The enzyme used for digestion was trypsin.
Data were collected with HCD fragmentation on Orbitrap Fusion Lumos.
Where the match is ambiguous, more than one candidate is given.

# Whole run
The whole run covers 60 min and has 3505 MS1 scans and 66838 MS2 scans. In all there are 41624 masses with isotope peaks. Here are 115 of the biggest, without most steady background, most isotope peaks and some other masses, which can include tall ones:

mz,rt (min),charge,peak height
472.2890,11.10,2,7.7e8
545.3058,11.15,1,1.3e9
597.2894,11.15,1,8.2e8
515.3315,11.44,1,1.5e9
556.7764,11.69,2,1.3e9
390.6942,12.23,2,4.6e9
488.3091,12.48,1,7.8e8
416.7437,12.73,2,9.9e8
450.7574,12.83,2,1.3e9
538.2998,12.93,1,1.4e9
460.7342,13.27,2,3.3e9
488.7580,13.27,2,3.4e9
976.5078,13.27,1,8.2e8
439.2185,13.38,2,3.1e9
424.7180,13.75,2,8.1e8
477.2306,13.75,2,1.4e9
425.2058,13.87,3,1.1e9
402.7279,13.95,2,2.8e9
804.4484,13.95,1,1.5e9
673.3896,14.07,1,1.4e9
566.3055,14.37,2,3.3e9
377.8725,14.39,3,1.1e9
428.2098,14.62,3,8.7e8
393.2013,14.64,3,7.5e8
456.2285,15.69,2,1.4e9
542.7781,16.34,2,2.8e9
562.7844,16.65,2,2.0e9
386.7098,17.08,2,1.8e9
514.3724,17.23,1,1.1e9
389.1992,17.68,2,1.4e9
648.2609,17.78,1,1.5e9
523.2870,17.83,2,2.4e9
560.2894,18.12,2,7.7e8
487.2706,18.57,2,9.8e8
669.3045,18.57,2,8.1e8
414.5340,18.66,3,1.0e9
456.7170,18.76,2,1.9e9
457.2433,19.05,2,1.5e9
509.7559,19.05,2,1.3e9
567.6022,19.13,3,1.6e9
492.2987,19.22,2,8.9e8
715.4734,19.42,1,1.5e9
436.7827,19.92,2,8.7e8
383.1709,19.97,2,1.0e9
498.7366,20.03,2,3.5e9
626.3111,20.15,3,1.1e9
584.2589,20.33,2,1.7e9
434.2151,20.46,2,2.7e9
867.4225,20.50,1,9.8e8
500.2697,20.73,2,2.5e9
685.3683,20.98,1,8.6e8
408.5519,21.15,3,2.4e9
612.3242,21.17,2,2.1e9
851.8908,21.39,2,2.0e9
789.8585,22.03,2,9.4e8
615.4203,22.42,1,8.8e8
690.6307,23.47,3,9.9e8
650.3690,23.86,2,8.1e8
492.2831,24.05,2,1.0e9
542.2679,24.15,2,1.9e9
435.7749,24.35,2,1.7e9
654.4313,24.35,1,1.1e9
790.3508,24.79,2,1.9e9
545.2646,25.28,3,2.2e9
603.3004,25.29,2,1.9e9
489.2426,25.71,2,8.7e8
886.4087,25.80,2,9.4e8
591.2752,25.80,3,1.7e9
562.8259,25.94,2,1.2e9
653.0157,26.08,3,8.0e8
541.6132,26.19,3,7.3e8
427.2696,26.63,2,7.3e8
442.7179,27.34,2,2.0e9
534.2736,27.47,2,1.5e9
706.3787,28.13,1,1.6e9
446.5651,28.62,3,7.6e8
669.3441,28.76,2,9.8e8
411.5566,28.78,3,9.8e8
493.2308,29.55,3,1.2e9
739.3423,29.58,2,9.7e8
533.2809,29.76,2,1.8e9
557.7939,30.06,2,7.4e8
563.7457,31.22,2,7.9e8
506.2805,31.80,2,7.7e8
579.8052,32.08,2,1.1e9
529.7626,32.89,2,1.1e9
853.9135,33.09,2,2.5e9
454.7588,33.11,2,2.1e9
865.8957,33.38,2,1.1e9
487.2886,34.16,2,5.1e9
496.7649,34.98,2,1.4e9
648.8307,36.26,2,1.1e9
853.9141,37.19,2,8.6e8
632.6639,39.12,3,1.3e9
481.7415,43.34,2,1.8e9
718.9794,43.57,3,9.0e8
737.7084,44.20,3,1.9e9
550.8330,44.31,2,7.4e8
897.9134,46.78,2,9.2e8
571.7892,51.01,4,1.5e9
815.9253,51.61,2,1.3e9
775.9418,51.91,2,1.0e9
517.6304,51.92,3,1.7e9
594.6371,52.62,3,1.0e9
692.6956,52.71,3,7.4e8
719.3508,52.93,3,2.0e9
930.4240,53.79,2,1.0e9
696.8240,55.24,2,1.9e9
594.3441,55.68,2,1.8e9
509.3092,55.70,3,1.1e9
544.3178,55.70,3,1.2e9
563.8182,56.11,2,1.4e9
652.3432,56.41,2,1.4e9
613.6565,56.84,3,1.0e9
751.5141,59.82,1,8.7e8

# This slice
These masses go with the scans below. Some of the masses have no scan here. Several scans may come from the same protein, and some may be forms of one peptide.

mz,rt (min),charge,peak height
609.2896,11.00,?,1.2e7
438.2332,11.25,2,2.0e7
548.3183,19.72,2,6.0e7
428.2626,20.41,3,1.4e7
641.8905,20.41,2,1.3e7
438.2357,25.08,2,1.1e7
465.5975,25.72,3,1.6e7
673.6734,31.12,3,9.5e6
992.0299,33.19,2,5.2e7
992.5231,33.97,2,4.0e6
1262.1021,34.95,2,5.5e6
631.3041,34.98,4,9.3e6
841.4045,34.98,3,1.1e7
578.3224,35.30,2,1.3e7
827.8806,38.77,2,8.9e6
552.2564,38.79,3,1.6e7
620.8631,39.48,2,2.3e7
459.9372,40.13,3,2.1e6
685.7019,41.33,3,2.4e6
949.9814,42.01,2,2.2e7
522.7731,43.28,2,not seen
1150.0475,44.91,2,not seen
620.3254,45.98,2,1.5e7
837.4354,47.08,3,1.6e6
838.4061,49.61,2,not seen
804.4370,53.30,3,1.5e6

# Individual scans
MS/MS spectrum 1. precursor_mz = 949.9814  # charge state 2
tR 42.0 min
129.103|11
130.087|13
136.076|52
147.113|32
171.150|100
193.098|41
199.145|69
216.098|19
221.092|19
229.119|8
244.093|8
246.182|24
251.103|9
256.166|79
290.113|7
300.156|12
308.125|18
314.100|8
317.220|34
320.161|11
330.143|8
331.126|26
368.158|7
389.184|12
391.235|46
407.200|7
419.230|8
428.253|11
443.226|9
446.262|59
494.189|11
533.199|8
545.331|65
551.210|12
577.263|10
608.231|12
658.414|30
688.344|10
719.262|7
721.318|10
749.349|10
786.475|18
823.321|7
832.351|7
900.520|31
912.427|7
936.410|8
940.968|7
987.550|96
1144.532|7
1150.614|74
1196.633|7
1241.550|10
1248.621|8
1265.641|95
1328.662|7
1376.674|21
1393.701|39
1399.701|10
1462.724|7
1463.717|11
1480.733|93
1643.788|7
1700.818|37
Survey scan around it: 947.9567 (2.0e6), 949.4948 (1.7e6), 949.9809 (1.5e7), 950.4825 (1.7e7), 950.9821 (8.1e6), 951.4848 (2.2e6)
What each peak is:
- a2, 171.150
- y9, 987.550
- y11, 1265.641
- y13, 1480.733
- b3, 256.166
- y10, 1150.614
- b2, 199.145
- y5, 545.331
- y4, 446.262
- immonium Y, 136.076
- a4, 391.235
- internal GY-28, 193.098
- y12, 1393.701
- y15, 1700.818
- y3, 317.220
- y1, 147.113
- y8, 900.520
- y6, 658.414
- internal SQD, 331.126
- y2, 246.182
- y12-17, 1376.674
- internal SQ, 216.098
- internal GY, 221.092
- y7, 786.475
- internal GYS, 308.125
- y1-17, 130.087
- internal VEA, 300.156
- y1-18, 129.103
- y13-17, 1463.717
- y4-18, 428.253
- internal YSQD, 494.189
- internal VGY, 320.161
- y12-18^2, 688.344
- b11, 1241.550
- b7, 749.349
- internal YS, 251.103
- internal SNQI, 443.226
- internal QD, 244.093
- internal SNQ, 330.143
- y11-17, 1248.621
- b4, 419.230
- internal VE, 229.119
- precursor-18^2, 940.968
- y13-18, 1462.724
- internal GYS-18, 290.113
- y14, 1643.788
Putative peptide: VVGYSQDYSNQIVEAVK (0.99)

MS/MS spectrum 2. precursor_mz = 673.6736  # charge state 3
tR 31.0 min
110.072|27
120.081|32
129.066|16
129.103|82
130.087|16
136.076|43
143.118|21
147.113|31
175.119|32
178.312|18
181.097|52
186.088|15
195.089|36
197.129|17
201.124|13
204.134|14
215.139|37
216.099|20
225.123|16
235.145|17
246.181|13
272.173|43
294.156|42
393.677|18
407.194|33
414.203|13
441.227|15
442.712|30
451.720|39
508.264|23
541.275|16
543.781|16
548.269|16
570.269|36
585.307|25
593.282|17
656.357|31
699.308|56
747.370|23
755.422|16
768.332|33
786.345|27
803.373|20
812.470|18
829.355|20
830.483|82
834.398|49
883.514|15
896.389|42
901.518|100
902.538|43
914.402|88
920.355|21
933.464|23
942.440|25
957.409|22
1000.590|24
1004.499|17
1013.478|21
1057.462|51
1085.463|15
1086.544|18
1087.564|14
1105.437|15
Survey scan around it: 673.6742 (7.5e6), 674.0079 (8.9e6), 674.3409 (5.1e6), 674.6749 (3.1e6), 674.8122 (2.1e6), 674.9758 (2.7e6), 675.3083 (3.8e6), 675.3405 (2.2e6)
What each peak is:
- y1-18, 129.103
- y9, 834.398
- b8^2, 451.720
- b7-18^2, 407.194
- y1, 147.113
- b8-18^2, 442.712
- immonium H, 110.072
- y8, 747.370
- y10, 933.464
- b9^2, 508.264
- b10, 1086.544
- y11, 1004.499
- y1-17, 130.087
- b10^2, 543.781
- y6, 548.269
- y2, 204.134
Putative peptide: HPHMNITALAVSAQSADAGK (0.90)

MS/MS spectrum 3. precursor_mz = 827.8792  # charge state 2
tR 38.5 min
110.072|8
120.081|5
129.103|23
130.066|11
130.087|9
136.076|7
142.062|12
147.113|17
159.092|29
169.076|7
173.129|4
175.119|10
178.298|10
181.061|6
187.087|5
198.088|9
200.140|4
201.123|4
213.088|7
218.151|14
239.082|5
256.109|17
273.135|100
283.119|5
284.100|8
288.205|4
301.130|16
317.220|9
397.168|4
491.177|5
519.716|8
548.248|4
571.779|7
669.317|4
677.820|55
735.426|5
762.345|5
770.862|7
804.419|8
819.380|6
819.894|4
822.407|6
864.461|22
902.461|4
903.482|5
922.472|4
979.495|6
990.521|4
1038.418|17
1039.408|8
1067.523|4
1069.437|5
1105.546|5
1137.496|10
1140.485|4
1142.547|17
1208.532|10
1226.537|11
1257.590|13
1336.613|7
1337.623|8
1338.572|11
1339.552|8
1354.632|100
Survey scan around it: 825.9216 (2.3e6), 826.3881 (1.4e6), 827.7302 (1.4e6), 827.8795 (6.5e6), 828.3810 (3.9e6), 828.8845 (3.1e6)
What each peak is:
- a2, 273.135
- y11, 1354.632
- y11^2, 677.820
- immonium W, 159.092
- y1-18, 129.103
- y7, 864.461
- y9, 1142.547
- y1, 147.113
- b2, 301.130
- y2, 218.151
- y10, 1257.590
- y3, 317.220
- y1-17, 130.087
- b2-17, 284.100
- y11-17, 1337.623
- y9^2, 571.779
- immonium Y, 136.076
- internal PD, 213.088
- y12^2, 770.862
- y11-18, 1336.613
- y8, 979.495
- precursor-17^2, 819.380
- y6, 735.426
- y12-17^2, 762.345
- internal PDYD, 491.177
- b2-18, 283.119
- immonium F, 120.081
- internal DERF, 548.248
- y2-17, 201.123
- y2-18, 200.140
Putative peptide: NWPDYDERFDVAK (0.99)

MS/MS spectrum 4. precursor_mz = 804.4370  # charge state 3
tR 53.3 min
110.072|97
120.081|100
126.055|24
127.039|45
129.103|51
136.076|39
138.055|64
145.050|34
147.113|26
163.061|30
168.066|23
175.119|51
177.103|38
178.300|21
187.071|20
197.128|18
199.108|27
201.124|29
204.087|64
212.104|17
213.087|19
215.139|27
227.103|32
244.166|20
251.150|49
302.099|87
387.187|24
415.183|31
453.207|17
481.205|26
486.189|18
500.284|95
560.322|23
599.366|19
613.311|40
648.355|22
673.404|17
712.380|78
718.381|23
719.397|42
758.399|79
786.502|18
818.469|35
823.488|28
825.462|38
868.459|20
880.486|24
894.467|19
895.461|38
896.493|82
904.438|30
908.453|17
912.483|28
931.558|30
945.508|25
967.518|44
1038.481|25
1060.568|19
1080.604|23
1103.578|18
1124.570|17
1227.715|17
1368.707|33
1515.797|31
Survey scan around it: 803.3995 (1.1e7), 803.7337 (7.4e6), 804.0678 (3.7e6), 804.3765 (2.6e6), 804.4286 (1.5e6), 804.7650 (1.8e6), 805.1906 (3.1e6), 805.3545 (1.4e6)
What each peak is:
- immonium H, 110.072
- b8, 896.493
- y15^2, 758.399
- b6, 712.380
- y1-18, 129.103
- b2, 251.150
- y7, 719.397
- b5, 613.311
- immonium Y, 136.076
- b7, 825.462
- y8, 818.469
- y15, 1515.797
- y9, 931.558
- y1, 147.113
- y6, 648.355
- b22-17^2, 1124.570
Putative peptide: HIYAQVIAPN(deam)GSEVLVAASTLEK (0.85); other (0.15)

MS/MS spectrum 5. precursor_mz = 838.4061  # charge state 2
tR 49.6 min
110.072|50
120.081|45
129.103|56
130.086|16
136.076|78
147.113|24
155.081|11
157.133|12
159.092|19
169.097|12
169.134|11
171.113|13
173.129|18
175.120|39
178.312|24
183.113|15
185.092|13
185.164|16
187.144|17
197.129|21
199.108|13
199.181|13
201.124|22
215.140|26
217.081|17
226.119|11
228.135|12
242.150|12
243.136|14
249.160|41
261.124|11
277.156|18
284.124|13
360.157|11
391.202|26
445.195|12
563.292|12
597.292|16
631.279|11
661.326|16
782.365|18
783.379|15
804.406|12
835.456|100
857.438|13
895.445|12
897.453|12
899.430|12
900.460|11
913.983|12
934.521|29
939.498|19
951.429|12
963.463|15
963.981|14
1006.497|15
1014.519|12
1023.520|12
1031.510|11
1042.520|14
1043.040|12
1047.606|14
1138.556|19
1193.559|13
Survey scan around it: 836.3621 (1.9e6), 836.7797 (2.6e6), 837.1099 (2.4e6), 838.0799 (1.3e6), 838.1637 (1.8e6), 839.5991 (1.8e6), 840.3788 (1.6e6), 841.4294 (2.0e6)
What each peak is:
- immonium Y, 136.076
- y1-18, 129.103
- immonium F, 120.081
- a2, 249.160
- b3, 391.202
- y1, 147.113
- y9, 1138.556
- y6, 782.365
- b2, 277.156
- y1-17, 130.086
- y4, 597.292
- y8-17, 1006.497
- y8, 1023.520
- y7, 895.445
Putative peptide: YLNFDQLGQYTE(cam)K (0.70); other (0.30)

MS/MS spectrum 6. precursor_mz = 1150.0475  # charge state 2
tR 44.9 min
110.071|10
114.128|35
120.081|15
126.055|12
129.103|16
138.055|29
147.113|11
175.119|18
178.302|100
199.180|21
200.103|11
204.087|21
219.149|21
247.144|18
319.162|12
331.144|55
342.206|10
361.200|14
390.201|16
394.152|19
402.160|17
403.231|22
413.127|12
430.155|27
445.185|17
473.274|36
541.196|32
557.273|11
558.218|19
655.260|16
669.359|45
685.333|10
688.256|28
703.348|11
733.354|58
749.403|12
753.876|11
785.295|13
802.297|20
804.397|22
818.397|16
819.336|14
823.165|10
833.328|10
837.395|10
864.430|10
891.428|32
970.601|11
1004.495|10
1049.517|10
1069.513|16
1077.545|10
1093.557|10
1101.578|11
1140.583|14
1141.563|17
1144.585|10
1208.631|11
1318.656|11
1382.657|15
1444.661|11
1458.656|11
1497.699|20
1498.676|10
What each peak is:
- y7, 733.354
- y7-64, 669.359
- y9, 891.428
- y8, 804.397
- a2, 219.149
- y15, 1497.699
- b2, 247.144
- y4, 390.201
- y1-18, 129.103
- immonium F, 120.081
- y14, 1382.657
- y3, 319.162
- y1, 147.113
- b5-17, 557.273
- b6, 703.348
- y10, 1004.495
- b6-18, 685.333
Putative peptide: FVAQQEVDSSGFLSAPM(ox)VAGDK (0.99)

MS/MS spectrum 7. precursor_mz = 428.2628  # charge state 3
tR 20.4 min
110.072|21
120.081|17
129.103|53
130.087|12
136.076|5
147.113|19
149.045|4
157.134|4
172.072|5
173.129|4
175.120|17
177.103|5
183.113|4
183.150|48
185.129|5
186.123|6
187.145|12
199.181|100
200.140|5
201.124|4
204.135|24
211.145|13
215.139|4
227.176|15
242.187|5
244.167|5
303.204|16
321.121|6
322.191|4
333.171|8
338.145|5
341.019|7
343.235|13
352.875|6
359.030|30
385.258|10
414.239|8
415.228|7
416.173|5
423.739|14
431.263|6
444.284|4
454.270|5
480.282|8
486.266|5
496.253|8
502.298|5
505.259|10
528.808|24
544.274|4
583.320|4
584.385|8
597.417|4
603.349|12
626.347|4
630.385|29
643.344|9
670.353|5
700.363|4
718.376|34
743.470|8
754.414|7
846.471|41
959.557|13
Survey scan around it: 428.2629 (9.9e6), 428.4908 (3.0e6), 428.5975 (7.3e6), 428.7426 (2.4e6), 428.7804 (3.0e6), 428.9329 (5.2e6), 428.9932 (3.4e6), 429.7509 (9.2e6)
What each peak is:
- a2, 199.181
- y1-18, 129.103
- internal IP-28, 183.150
- y8, 846.471
- y7, 718.376
- y10^2, 528.808
- y2, 204.135
- y1, 147.113
- y3, 303.204
- b2, 227.176
- y8^2, 423.739
- y9, 959.557
- internal IP, 211.145
- y1-17, 130.087
- y6, 603.349
- y9^2, 480.282
- y4-17, 414.239
- y8-17^2, 415.228
- y10^3, 352.875
- y2-18, 186.123
- y4, 431.263
- internal LK, 242.187
- internal PLKD, 454.270
- y5, 502.298
- y7-18, 700.363
Putative peptide: LIPLKDTAQVGK (0.99)

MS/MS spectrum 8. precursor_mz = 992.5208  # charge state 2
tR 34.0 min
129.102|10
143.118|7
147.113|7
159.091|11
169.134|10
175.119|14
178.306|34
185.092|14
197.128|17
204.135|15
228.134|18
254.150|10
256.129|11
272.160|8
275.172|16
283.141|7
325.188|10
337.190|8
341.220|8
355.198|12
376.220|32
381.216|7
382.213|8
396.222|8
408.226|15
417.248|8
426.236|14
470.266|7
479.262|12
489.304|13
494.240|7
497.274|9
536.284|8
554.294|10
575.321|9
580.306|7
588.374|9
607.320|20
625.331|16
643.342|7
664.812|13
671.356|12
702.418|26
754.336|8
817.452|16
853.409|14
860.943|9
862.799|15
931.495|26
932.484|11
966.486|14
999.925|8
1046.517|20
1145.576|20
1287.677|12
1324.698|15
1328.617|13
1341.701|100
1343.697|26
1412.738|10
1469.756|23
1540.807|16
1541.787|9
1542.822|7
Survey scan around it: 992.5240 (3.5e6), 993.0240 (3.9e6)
What each peak is:
- y13, 1341.701
- y4, 376.220
- y7, 702.418
- y9, 931.495
- y15, 1469.756
- y11, 1145.576
- y10, 1046.517
- internal PV, 197.128
- y8, 817.452
- y3, 275.172
- y16, 1540.807
- b8-18, 625.331
- y2, 204.135
- b5-18, 426.236
- y5, 489.304
- y13^2, 671.356
- b4-18, 355.198
- y1-18, 129.102
- internal PV-28, 169.134
- y14, 1412.738
- b3-18, 254.150
- b7-18, 554.294
- internal GAPV, 325.188
- y6, 588.374
- b6-18, 497.274
- b3, 272.160
- a2, 143.118
- y1, 147.113
- b8, 643.342
Putative peptide: GLTTAAGAPVVDNN(deam)NVITAGK (0.80); GLTTAAGAPVVDN(deam)NNVITAGK (0.10)

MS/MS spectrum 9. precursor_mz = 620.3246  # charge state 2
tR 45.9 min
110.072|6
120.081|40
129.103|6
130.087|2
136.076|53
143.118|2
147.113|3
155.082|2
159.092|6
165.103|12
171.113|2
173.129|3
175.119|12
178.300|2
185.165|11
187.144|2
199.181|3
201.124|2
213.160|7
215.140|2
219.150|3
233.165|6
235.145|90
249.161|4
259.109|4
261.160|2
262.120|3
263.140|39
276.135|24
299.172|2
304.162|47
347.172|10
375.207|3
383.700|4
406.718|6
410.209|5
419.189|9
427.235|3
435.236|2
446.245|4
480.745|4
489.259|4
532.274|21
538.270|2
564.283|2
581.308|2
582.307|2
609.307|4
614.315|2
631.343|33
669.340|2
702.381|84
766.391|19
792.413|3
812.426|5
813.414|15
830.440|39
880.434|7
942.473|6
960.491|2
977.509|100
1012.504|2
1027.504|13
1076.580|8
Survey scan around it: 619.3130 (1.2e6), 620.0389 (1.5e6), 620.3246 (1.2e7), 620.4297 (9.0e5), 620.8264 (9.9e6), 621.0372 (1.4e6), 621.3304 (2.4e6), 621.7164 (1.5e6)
What each peak is:
- y8, 977.509
- a2, 235.145
- y6, 702.381
- immonium Y, 136.076
- y2, 304.162
- immonium F, 120.081
- y7, 830.440
- b2, 263.140
- y5, 631.343
- internal FQ, 276.135
- y4, 532.274
- y7-17, 813.414
- y1, 175.119
- internal VL-28, 185.165
- internal FQA, 347.172
- y3, 419.189
- y9, 1076.580
- internal VL, 213.160
- y7-18^2, 406.718
- b3, 410.209
- y7-18, 812.426
- b5, 609.307
- y8-17^2, 480.745
- internal VFQA, 446.245
- y8^2, 489.259
- y8-17, 960.491
- internal AV-28, 143.118
- y5-17, 614.315
- internal AV, 171.113
- internal QAV, 299.172
- b4, 538.270
- a5, 581.308
Putative peptide: YVFQAVLN(deam)ER (0.99)

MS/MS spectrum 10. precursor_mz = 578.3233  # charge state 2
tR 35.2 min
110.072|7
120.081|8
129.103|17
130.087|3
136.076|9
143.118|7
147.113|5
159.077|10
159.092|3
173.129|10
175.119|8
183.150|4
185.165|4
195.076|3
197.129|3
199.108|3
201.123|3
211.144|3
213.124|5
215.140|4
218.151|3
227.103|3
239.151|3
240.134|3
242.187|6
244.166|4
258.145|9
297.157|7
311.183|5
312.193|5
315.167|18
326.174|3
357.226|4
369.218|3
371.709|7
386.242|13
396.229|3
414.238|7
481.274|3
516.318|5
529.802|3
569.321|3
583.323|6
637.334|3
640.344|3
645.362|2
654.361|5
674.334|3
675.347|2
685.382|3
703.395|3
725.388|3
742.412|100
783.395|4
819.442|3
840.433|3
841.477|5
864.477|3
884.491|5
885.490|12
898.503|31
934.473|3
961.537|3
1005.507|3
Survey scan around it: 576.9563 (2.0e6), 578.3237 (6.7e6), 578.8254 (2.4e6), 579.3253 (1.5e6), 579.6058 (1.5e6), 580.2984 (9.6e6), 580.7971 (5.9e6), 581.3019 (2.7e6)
What each peak is:
- y6, 742.412
- y8, 898.503
- b4, 315.167
- a5, 386.242
- b2, 159.077
- b3, 258.145
- y1, 175.119
- y6^2, 371.709
- b4-18, 297.157
- b5, 414.238
- y7, 841.477
- y4, 516.318
- internal PE, 227.103
- internal VP, 197.129
- internal PE-28, 199.108
- b5-18, 396.229
- b3-18, 240.134
- y6-17, 725.388
- internal VPE, 326.174
- precursor-18^2, 569.321
- y5, 645.362
Putative peptide: TGVGVPEVLER (0.99)

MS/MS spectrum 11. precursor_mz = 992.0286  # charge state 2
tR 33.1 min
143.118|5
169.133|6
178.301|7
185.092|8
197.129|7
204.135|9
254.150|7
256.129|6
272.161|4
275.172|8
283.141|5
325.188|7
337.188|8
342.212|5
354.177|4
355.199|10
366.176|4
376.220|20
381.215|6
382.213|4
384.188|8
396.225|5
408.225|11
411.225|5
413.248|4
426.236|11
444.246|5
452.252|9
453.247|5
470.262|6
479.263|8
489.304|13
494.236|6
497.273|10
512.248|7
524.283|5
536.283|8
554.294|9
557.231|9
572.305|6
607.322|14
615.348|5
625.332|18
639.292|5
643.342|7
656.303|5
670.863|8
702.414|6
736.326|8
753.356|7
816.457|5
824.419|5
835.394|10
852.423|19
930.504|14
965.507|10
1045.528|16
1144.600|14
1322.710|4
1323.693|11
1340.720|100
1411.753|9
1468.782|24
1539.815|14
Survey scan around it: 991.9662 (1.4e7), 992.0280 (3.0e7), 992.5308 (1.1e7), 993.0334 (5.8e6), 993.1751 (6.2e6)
What each peak is:
- y13, 1340.720
- y15, 1468.782
- y4, 376.220
- b8-18, 625.332
- y10, 1045.528
- y16, 1539.815
- y11, 1144.600
- y9, 930.504
- y5, 489.304
- y13-17, 1323.693
- b5-18, 426.236
- b6-18, 497.273
- b4-18, 355.199
- y14, 1411.753
- b7-18, 554.294
- y2, 204.135
- y13^2, 670.863
- y3, 275.172
- b8, 643.342
- internal PV, 197.129
- internal GAPV, 325.188
- b3-18, 254.150
- y7, 702.414
- internal PV-28, 169.133
- b7, 572.305
- y8, 816.457
- b5, 444.246
- a2, 143.118
- internal PVVD, 411.225
- a8, 615.348
- y13-18, 1322.710
- b3, 272.161
Putative peptide: GLTTAAGAPVVDNNNVITAGK (0.99)

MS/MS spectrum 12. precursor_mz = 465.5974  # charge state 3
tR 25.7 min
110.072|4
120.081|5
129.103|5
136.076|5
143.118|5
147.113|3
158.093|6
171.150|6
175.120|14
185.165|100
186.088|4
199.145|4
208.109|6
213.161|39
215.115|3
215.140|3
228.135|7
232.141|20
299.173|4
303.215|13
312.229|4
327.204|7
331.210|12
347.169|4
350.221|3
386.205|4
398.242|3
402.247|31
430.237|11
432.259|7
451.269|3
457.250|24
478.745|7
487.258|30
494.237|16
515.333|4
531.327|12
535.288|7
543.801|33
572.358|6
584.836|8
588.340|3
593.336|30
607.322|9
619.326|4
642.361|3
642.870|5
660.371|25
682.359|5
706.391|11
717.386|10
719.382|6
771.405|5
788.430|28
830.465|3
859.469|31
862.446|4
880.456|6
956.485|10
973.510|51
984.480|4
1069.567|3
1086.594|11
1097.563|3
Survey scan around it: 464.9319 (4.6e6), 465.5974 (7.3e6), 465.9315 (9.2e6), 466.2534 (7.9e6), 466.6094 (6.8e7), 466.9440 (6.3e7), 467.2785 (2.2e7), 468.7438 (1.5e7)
What each peak is: none
Putative peptide: no peptide assigned

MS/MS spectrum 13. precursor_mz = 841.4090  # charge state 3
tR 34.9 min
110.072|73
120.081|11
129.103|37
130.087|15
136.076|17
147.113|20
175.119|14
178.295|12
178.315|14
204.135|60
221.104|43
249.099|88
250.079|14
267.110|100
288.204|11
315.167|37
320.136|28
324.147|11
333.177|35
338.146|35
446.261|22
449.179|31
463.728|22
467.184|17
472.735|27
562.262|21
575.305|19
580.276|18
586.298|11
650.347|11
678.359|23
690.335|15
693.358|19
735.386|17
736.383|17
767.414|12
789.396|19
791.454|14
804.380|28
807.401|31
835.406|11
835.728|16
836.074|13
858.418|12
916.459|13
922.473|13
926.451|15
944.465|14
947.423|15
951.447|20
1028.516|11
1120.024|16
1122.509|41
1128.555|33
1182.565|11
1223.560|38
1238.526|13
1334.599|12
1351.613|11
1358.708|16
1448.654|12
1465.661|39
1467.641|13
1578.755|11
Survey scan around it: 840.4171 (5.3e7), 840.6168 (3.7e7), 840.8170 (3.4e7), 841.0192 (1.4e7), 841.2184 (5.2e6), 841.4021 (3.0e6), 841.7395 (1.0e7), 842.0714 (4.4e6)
What each peak is:
- b2, 267.110
- b2-18, 249.099
- immonium H, 110.072
- y2, 204.135
- y10, 1122.509
- y13, 1465.661
- y11, 1223.560
- y1-18, 129.103
- y3-18, 315.167
- y3, 333.177
- b3, 338.146
- y20^2, 1128.555
- b4-18, 449.179
- b7, 807.401
- y7, 804.380
- b3-18, 320.136
- b8^2, 472.735
- b8-18^2, 463.728
- y4, 446.261
- b5-18, 562.262
- y1, 147.113
- y8, 951.447
- y5, 575.305
- b7-18, 789.396
- b6, 693.358
- b5, 580.276
- b4, 467.184
- precursor-17^3, 835.728
- y20-17^2, 1120.024
- y1-17, 130.087
- y6, 690.335
- b8-18, 926.451
- b8, 944.465
- y13-17, 1448.654
- y12-17, 1334.599
- y15^2, 858.418
- precursor-18^3, 835.406
- y18^2, 1028.516
- y14, 1578.755
- y12, 1351.613
- immonium F, 120.081
- b10^2, 586.298
Putative peptide: EHAELLNHINQTGNFNDEIEGK (0.90)

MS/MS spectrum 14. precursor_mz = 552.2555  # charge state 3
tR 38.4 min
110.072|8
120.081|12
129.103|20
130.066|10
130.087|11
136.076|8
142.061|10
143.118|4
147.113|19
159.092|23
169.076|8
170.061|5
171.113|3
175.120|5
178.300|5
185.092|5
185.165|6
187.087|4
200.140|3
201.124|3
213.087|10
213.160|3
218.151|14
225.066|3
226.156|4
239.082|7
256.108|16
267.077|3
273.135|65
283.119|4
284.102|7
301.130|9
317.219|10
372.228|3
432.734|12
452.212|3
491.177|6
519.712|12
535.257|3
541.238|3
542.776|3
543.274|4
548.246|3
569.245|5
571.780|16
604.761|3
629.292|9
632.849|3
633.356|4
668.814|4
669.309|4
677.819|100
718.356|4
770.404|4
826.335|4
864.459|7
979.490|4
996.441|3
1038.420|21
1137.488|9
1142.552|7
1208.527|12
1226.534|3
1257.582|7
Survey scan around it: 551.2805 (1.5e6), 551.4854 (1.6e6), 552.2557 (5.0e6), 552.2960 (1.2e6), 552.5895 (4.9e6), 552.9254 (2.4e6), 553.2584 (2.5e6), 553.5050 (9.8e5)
Same neutral mass as scan 3, at another charge and at about the same time. The peaks in common include scan 3's y2, y3, y7, y8, y9, y9^2, y10 and y11^2.
What each peak is:
- y11^2, 677.819
- a2, 273.135
- immonium W, 159.092
- y1-18, 129.103
- y1, 147.113
- y9^2, 571.780
- y2, 218.151
- y7^2, 432.734
- immonium F, 120.081
- y1-17, 130.087
- y3, 317.219
- internal PD, 213.087
- b2, 301.130
- y10^2, 629.292
- immonium Y, 136.076
- y10, 1257.582
- y7, 864.459
- b2-17, 284.102
- y9, 1142.552
- internal PDYD, 491.177
- internal PD-28, 185.092
- y8, 979.490
- b2-18, 283.119
- y11-17^2, 669.309
- y11-18^2, 668.814
- internal VA-28, 143.118
- internal DERF, 548.246
- internal VA, 171.113
- y11^3, 452.212
- y2-17, 201.124
- y2-18, 200.140
Putative peptide: NWPDYDERFDVAK (0.99)

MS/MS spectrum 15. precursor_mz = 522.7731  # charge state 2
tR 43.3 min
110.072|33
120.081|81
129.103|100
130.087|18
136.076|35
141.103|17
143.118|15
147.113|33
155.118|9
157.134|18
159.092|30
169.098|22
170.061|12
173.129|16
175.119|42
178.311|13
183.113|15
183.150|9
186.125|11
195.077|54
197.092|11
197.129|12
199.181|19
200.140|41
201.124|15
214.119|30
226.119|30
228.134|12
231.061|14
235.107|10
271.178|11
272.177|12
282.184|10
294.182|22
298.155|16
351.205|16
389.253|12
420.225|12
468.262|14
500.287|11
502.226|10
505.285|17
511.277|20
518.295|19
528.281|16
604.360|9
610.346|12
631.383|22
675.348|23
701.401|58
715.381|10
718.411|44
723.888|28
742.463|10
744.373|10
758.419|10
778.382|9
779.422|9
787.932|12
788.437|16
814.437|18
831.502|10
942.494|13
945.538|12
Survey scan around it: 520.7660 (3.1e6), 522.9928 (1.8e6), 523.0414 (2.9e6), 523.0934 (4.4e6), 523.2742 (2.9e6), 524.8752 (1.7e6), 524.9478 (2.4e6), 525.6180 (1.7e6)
What each peak is:
- y1-18, 129.103
- y6, 701.401
- y1, 147.113
- immonium W, 159.092
- y1-17, 130.087
- y6^2, 351.205
- b2, 231.061
- y3, 420.225
Putative peptide: DDLPAIWSK (0.45); other (0.55)

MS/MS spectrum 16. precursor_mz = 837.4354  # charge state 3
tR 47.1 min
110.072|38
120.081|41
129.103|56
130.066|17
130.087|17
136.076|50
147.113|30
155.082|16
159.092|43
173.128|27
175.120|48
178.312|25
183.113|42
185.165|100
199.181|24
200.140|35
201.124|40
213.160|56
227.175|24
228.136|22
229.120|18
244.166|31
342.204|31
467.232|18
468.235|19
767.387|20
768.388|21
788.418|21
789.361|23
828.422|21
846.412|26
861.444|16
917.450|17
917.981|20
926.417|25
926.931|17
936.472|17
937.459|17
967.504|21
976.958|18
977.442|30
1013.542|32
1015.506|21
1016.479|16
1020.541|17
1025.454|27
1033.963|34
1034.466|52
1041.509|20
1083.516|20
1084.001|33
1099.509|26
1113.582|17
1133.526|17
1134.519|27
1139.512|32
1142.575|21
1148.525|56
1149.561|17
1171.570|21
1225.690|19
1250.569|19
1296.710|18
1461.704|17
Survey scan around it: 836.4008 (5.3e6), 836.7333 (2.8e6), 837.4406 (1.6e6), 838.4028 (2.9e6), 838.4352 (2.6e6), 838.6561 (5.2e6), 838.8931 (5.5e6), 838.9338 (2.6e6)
What each peak is: none
Putative peptide: none found

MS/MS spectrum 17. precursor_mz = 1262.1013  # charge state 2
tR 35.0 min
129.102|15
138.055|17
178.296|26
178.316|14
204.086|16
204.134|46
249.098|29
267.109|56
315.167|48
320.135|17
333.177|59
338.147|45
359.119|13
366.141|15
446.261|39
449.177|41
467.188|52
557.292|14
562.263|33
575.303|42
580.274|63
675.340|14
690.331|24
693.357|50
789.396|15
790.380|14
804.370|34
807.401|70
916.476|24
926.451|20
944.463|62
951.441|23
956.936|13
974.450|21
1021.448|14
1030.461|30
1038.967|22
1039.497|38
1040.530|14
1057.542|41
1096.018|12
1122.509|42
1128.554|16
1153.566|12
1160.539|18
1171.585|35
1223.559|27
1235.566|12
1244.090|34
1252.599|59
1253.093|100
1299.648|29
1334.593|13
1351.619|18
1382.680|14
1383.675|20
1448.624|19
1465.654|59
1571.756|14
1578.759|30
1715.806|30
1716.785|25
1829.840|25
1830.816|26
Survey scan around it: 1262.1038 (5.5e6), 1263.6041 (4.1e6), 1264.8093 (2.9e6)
What each peak is:
- precursor-17^2, 1253.093
- b7, 807.401
- b5, 580.274
- b8, 944.463
- y3, 333.177
- precursor-18^2, 1252.599
- y13, 1465.654
- b2, 267.109
- b4, 467.188
- b6, 693.357
- y3-18, 315.167
- y2, 204.134
- b3, 338.147
- y5, 575.303
- y10, 1122.509
- b9, 1057.542
- b4-18, 449.177
- y4, 446.261
- b10, 1171.585
- y7, 804.370
- b5-18, 562.263
- b18-17^2, 1030.461
- y15, 1715.806
- b11, 1299.648
- b2-18, 249.098
- y11, 1223.559
- y16, 1829.840
- y6, 690.331
- y8, 951.441
- b18^2, 1038.967
- b17^2, 974.450
- b8-18, 926.451
- b12-17, 1383.675
- y13-17, 1448.624
- y12, 1351.619
- b3-18, 320.135
- y20^2, 1128.554
- y1-18, 129.102
- b7-18, 789.396
- b14, 1571.756
- b6-18, 675.340
- b7-17, 790.380
- b12-18, 1382.680
- y5-18, 557.292
- y12-17, 1334.593
- internal NDE, 359.119
- b10-18, 1153.566
Putative peptide: EHAELLNHINQTGNFNDEIEGK selected as M+1 (0.99)

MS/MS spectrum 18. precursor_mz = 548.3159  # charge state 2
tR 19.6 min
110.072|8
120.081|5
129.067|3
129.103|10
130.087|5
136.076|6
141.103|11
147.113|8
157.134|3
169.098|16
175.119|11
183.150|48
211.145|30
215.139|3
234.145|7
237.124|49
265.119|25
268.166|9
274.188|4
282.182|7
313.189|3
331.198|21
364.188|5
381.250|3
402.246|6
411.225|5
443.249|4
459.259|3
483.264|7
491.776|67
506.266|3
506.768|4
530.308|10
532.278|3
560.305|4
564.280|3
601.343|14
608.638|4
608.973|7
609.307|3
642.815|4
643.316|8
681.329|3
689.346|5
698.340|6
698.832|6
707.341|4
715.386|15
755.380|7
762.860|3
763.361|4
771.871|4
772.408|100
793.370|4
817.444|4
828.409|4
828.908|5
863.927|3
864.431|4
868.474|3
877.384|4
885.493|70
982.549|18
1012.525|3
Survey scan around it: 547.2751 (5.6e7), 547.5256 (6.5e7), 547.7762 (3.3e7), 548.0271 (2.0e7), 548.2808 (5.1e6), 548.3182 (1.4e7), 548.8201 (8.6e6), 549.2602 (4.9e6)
What each peak is:
- y7, 772.408
- y8, 885.493
- y9^2, 491.776
- a2, 183.150
- b2, 211.145
- y9, 982.549
- y6, 715.386
- y5, 601.343
- y1, 175.119
- y4, 530.308
- internal PLG, 268.166
- y9-17^2, 483.264
- y7-17, 755.380
- y3, 402.246
- y8^2, 443.249
- y2, 274.188
- y8-17, 868.474
- b4, 381.250
Putative peptide: LPLGNAQQVR (0.99)

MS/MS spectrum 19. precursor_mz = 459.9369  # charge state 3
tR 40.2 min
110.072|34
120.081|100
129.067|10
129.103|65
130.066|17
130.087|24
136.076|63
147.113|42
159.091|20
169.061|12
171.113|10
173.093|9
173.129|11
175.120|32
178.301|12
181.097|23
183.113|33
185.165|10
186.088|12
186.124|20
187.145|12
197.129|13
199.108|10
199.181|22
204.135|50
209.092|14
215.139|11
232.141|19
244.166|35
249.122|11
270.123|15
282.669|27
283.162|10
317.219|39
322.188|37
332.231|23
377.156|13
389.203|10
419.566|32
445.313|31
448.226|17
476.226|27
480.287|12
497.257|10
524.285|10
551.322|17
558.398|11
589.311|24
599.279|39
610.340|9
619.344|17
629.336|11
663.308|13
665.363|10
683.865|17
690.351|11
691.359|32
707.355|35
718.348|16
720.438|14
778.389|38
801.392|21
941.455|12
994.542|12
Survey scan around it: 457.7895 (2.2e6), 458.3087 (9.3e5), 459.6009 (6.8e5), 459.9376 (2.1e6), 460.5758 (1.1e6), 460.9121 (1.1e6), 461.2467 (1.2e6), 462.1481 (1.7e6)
What each peak is:
- immonium F, 120.081
- y1-18, 129.103
- y1, 147.113
- y3, 317.219
- y4, 445.313
- y1-17, 130.087
- b8-18, 801.392
- y5, 558.398
Putative peptide: GTFPSELSLKGLK selected as M+1 (0.60); other (0.40)

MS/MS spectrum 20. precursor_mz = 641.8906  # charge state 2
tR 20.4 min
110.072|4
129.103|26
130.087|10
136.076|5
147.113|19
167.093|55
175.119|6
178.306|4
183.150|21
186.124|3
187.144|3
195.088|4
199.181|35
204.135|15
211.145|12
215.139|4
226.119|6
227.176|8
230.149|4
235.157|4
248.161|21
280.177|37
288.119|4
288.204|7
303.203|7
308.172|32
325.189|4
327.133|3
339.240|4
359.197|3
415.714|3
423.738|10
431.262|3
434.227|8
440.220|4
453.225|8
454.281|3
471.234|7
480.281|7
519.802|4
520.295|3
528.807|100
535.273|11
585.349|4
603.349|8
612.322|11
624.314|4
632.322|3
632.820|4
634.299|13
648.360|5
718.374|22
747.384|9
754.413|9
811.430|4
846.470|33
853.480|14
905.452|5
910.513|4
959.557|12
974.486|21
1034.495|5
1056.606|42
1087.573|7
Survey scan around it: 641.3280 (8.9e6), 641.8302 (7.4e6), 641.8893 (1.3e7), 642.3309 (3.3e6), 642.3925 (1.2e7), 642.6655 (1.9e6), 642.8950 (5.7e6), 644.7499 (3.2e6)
The same neutral mass as scan 7, at another charge and at about the same time. The peaks in common include scan 7's y4, y6, y7, y8, y8^2, y9, y9^2 and y10^2.
What each peak is:
- y10^2, 528.807
- y10, 1056.606
- a2, 199.181
- y8, 846.470
- y1-18, 129.103
- y7, 718.374
- internal IP-28, 183.150
- y1, 147.113
- y2, 204.135
- y9, 959.557
- internal IP, 211.145
- y8^2, 423.738
- y1-17, 130.087
- b2, 227.176
- y6, 603.349
- y9^2, 480.281
- y3, 303.203
- internal PLK, 339.240
- y11^2, 585.349
- internal DTA, 288.119
- y10-18^2, 519.802
- y2-18, 186.124
- y10-17^2, 520.295
- y4, 431.262
Putative peptide: LIPLKDTAQVGK (0.99)

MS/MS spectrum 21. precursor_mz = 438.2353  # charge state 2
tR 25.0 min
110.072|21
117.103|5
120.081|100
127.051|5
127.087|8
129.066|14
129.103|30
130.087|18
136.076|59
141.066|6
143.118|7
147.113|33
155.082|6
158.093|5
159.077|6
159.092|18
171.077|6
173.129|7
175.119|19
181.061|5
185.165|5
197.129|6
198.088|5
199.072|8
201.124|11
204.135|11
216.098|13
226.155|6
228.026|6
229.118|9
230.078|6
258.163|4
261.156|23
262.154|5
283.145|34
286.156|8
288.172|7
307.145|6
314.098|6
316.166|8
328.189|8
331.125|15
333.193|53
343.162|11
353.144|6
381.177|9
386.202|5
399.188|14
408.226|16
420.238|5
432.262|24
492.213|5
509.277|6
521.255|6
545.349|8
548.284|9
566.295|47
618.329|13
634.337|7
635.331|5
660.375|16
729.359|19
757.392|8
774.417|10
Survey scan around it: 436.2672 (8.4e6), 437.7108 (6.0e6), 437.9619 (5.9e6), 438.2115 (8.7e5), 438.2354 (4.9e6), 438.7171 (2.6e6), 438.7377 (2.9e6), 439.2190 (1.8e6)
What each peak is:
- y2, 333.193
- y1, 147.113
- y1-18, 129.103
- y3, 432.262
- b6, 729.359
- y1-17, 130.087
- immonium W, 159.092
- y5, 660.375
- b3, 331.125
- b2, 216.098
- internal NDI, 343.162
- y6, 774.417
- y2-17, 316.166
- y4, 545.349
- b2-17, 199.072
- internal DIV, 328.189
- y6-17, 757.392
- b3-17, 314.098
- b2-18, 198.088
Putative peptide: TNDIVWK (0.99)

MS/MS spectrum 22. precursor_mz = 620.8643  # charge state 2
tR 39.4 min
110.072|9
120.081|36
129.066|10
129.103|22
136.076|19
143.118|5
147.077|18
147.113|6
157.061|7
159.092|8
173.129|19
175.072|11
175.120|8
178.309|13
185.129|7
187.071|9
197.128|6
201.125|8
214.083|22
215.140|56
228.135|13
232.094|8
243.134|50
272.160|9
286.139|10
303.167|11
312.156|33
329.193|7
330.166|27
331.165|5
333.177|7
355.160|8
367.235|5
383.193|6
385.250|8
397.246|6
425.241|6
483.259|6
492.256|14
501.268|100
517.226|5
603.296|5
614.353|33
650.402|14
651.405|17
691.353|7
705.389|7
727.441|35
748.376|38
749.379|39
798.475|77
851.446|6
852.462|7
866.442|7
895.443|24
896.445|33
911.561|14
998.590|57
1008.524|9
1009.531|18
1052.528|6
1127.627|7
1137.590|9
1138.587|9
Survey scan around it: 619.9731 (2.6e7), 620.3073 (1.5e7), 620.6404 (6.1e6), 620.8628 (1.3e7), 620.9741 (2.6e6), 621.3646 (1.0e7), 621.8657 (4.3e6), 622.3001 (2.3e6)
What each peak is: none
Putative peptide: unassigned

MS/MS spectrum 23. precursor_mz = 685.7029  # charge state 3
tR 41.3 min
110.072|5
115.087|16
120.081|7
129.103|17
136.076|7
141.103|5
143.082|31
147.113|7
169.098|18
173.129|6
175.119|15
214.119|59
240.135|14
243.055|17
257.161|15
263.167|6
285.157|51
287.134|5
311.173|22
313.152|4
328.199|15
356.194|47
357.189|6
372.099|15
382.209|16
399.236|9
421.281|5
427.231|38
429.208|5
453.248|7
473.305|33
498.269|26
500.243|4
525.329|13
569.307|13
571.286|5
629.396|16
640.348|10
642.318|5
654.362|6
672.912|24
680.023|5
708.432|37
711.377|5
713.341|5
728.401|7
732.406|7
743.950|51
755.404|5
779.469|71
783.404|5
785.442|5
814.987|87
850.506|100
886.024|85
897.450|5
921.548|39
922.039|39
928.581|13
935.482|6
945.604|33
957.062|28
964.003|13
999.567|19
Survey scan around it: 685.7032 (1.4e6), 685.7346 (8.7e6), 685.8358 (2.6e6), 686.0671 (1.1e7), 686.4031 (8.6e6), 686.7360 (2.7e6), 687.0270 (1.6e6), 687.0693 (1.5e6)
What each peak is:
- b2-17, 169.098
- y1, 175.119
- y17^2, 964.003
- y13^2, 728.401
- y16^2, 935.482
- precursor-17^3, 680.023
- y4-18, 571.286
- y7-17^2, 429.208
- y2-17, 287.134
Putative peptide: KGD(cam)EIAAVVLQVDAERER (0.25); KGDE(cam)IAAVVLQVDAERER (0.10); other (0.65)

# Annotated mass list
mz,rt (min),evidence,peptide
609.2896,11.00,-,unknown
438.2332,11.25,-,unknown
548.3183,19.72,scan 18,LPLGNAQQVR
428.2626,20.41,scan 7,LIPLKDTAQVGK
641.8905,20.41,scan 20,LIPLKDTAQVGK
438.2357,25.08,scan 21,TNDIVWK
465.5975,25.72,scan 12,unknown
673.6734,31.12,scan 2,HPHMNITALAVSAQSADAGK
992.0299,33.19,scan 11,GLTTAAGAPVVDNNNVITAGK
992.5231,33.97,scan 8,GLTTAAGAPVVDNN(deam)NVITAGK (site uncertain)
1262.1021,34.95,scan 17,EHAELLNHINQTGNFNDEIEGK selected as M+1
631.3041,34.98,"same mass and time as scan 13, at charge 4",EHAELLNHINQTGNFNDEIEGK
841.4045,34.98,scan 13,EHAELLNHINQTGNFNDEIEGK
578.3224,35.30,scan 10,TGVGVPEVLER
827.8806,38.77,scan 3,NWPDYDERFDVAK
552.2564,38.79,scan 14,NWPDYDERFDVAK
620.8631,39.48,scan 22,unknown
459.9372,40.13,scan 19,GTFPSELSLKGLK selected as M+1 (uncertain)
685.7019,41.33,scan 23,KGD(cam)EIAAVVLQVDAERER (only a guess)
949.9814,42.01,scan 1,VVGYSQDYSNQIVEAVK
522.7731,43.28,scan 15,DDLPAIWSK (only a guess)
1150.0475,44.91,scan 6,FVAQQEVDSSGFLSAPM(ox)VAGDK
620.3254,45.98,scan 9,YVFQAVLN(deam)ER
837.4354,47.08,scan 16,unknown
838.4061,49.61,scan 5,YLNFDQLGQYTE(cam)K (uncertain)
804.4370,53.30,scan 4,HIYAQVIAPN(deam)GSEVLVAASTLEK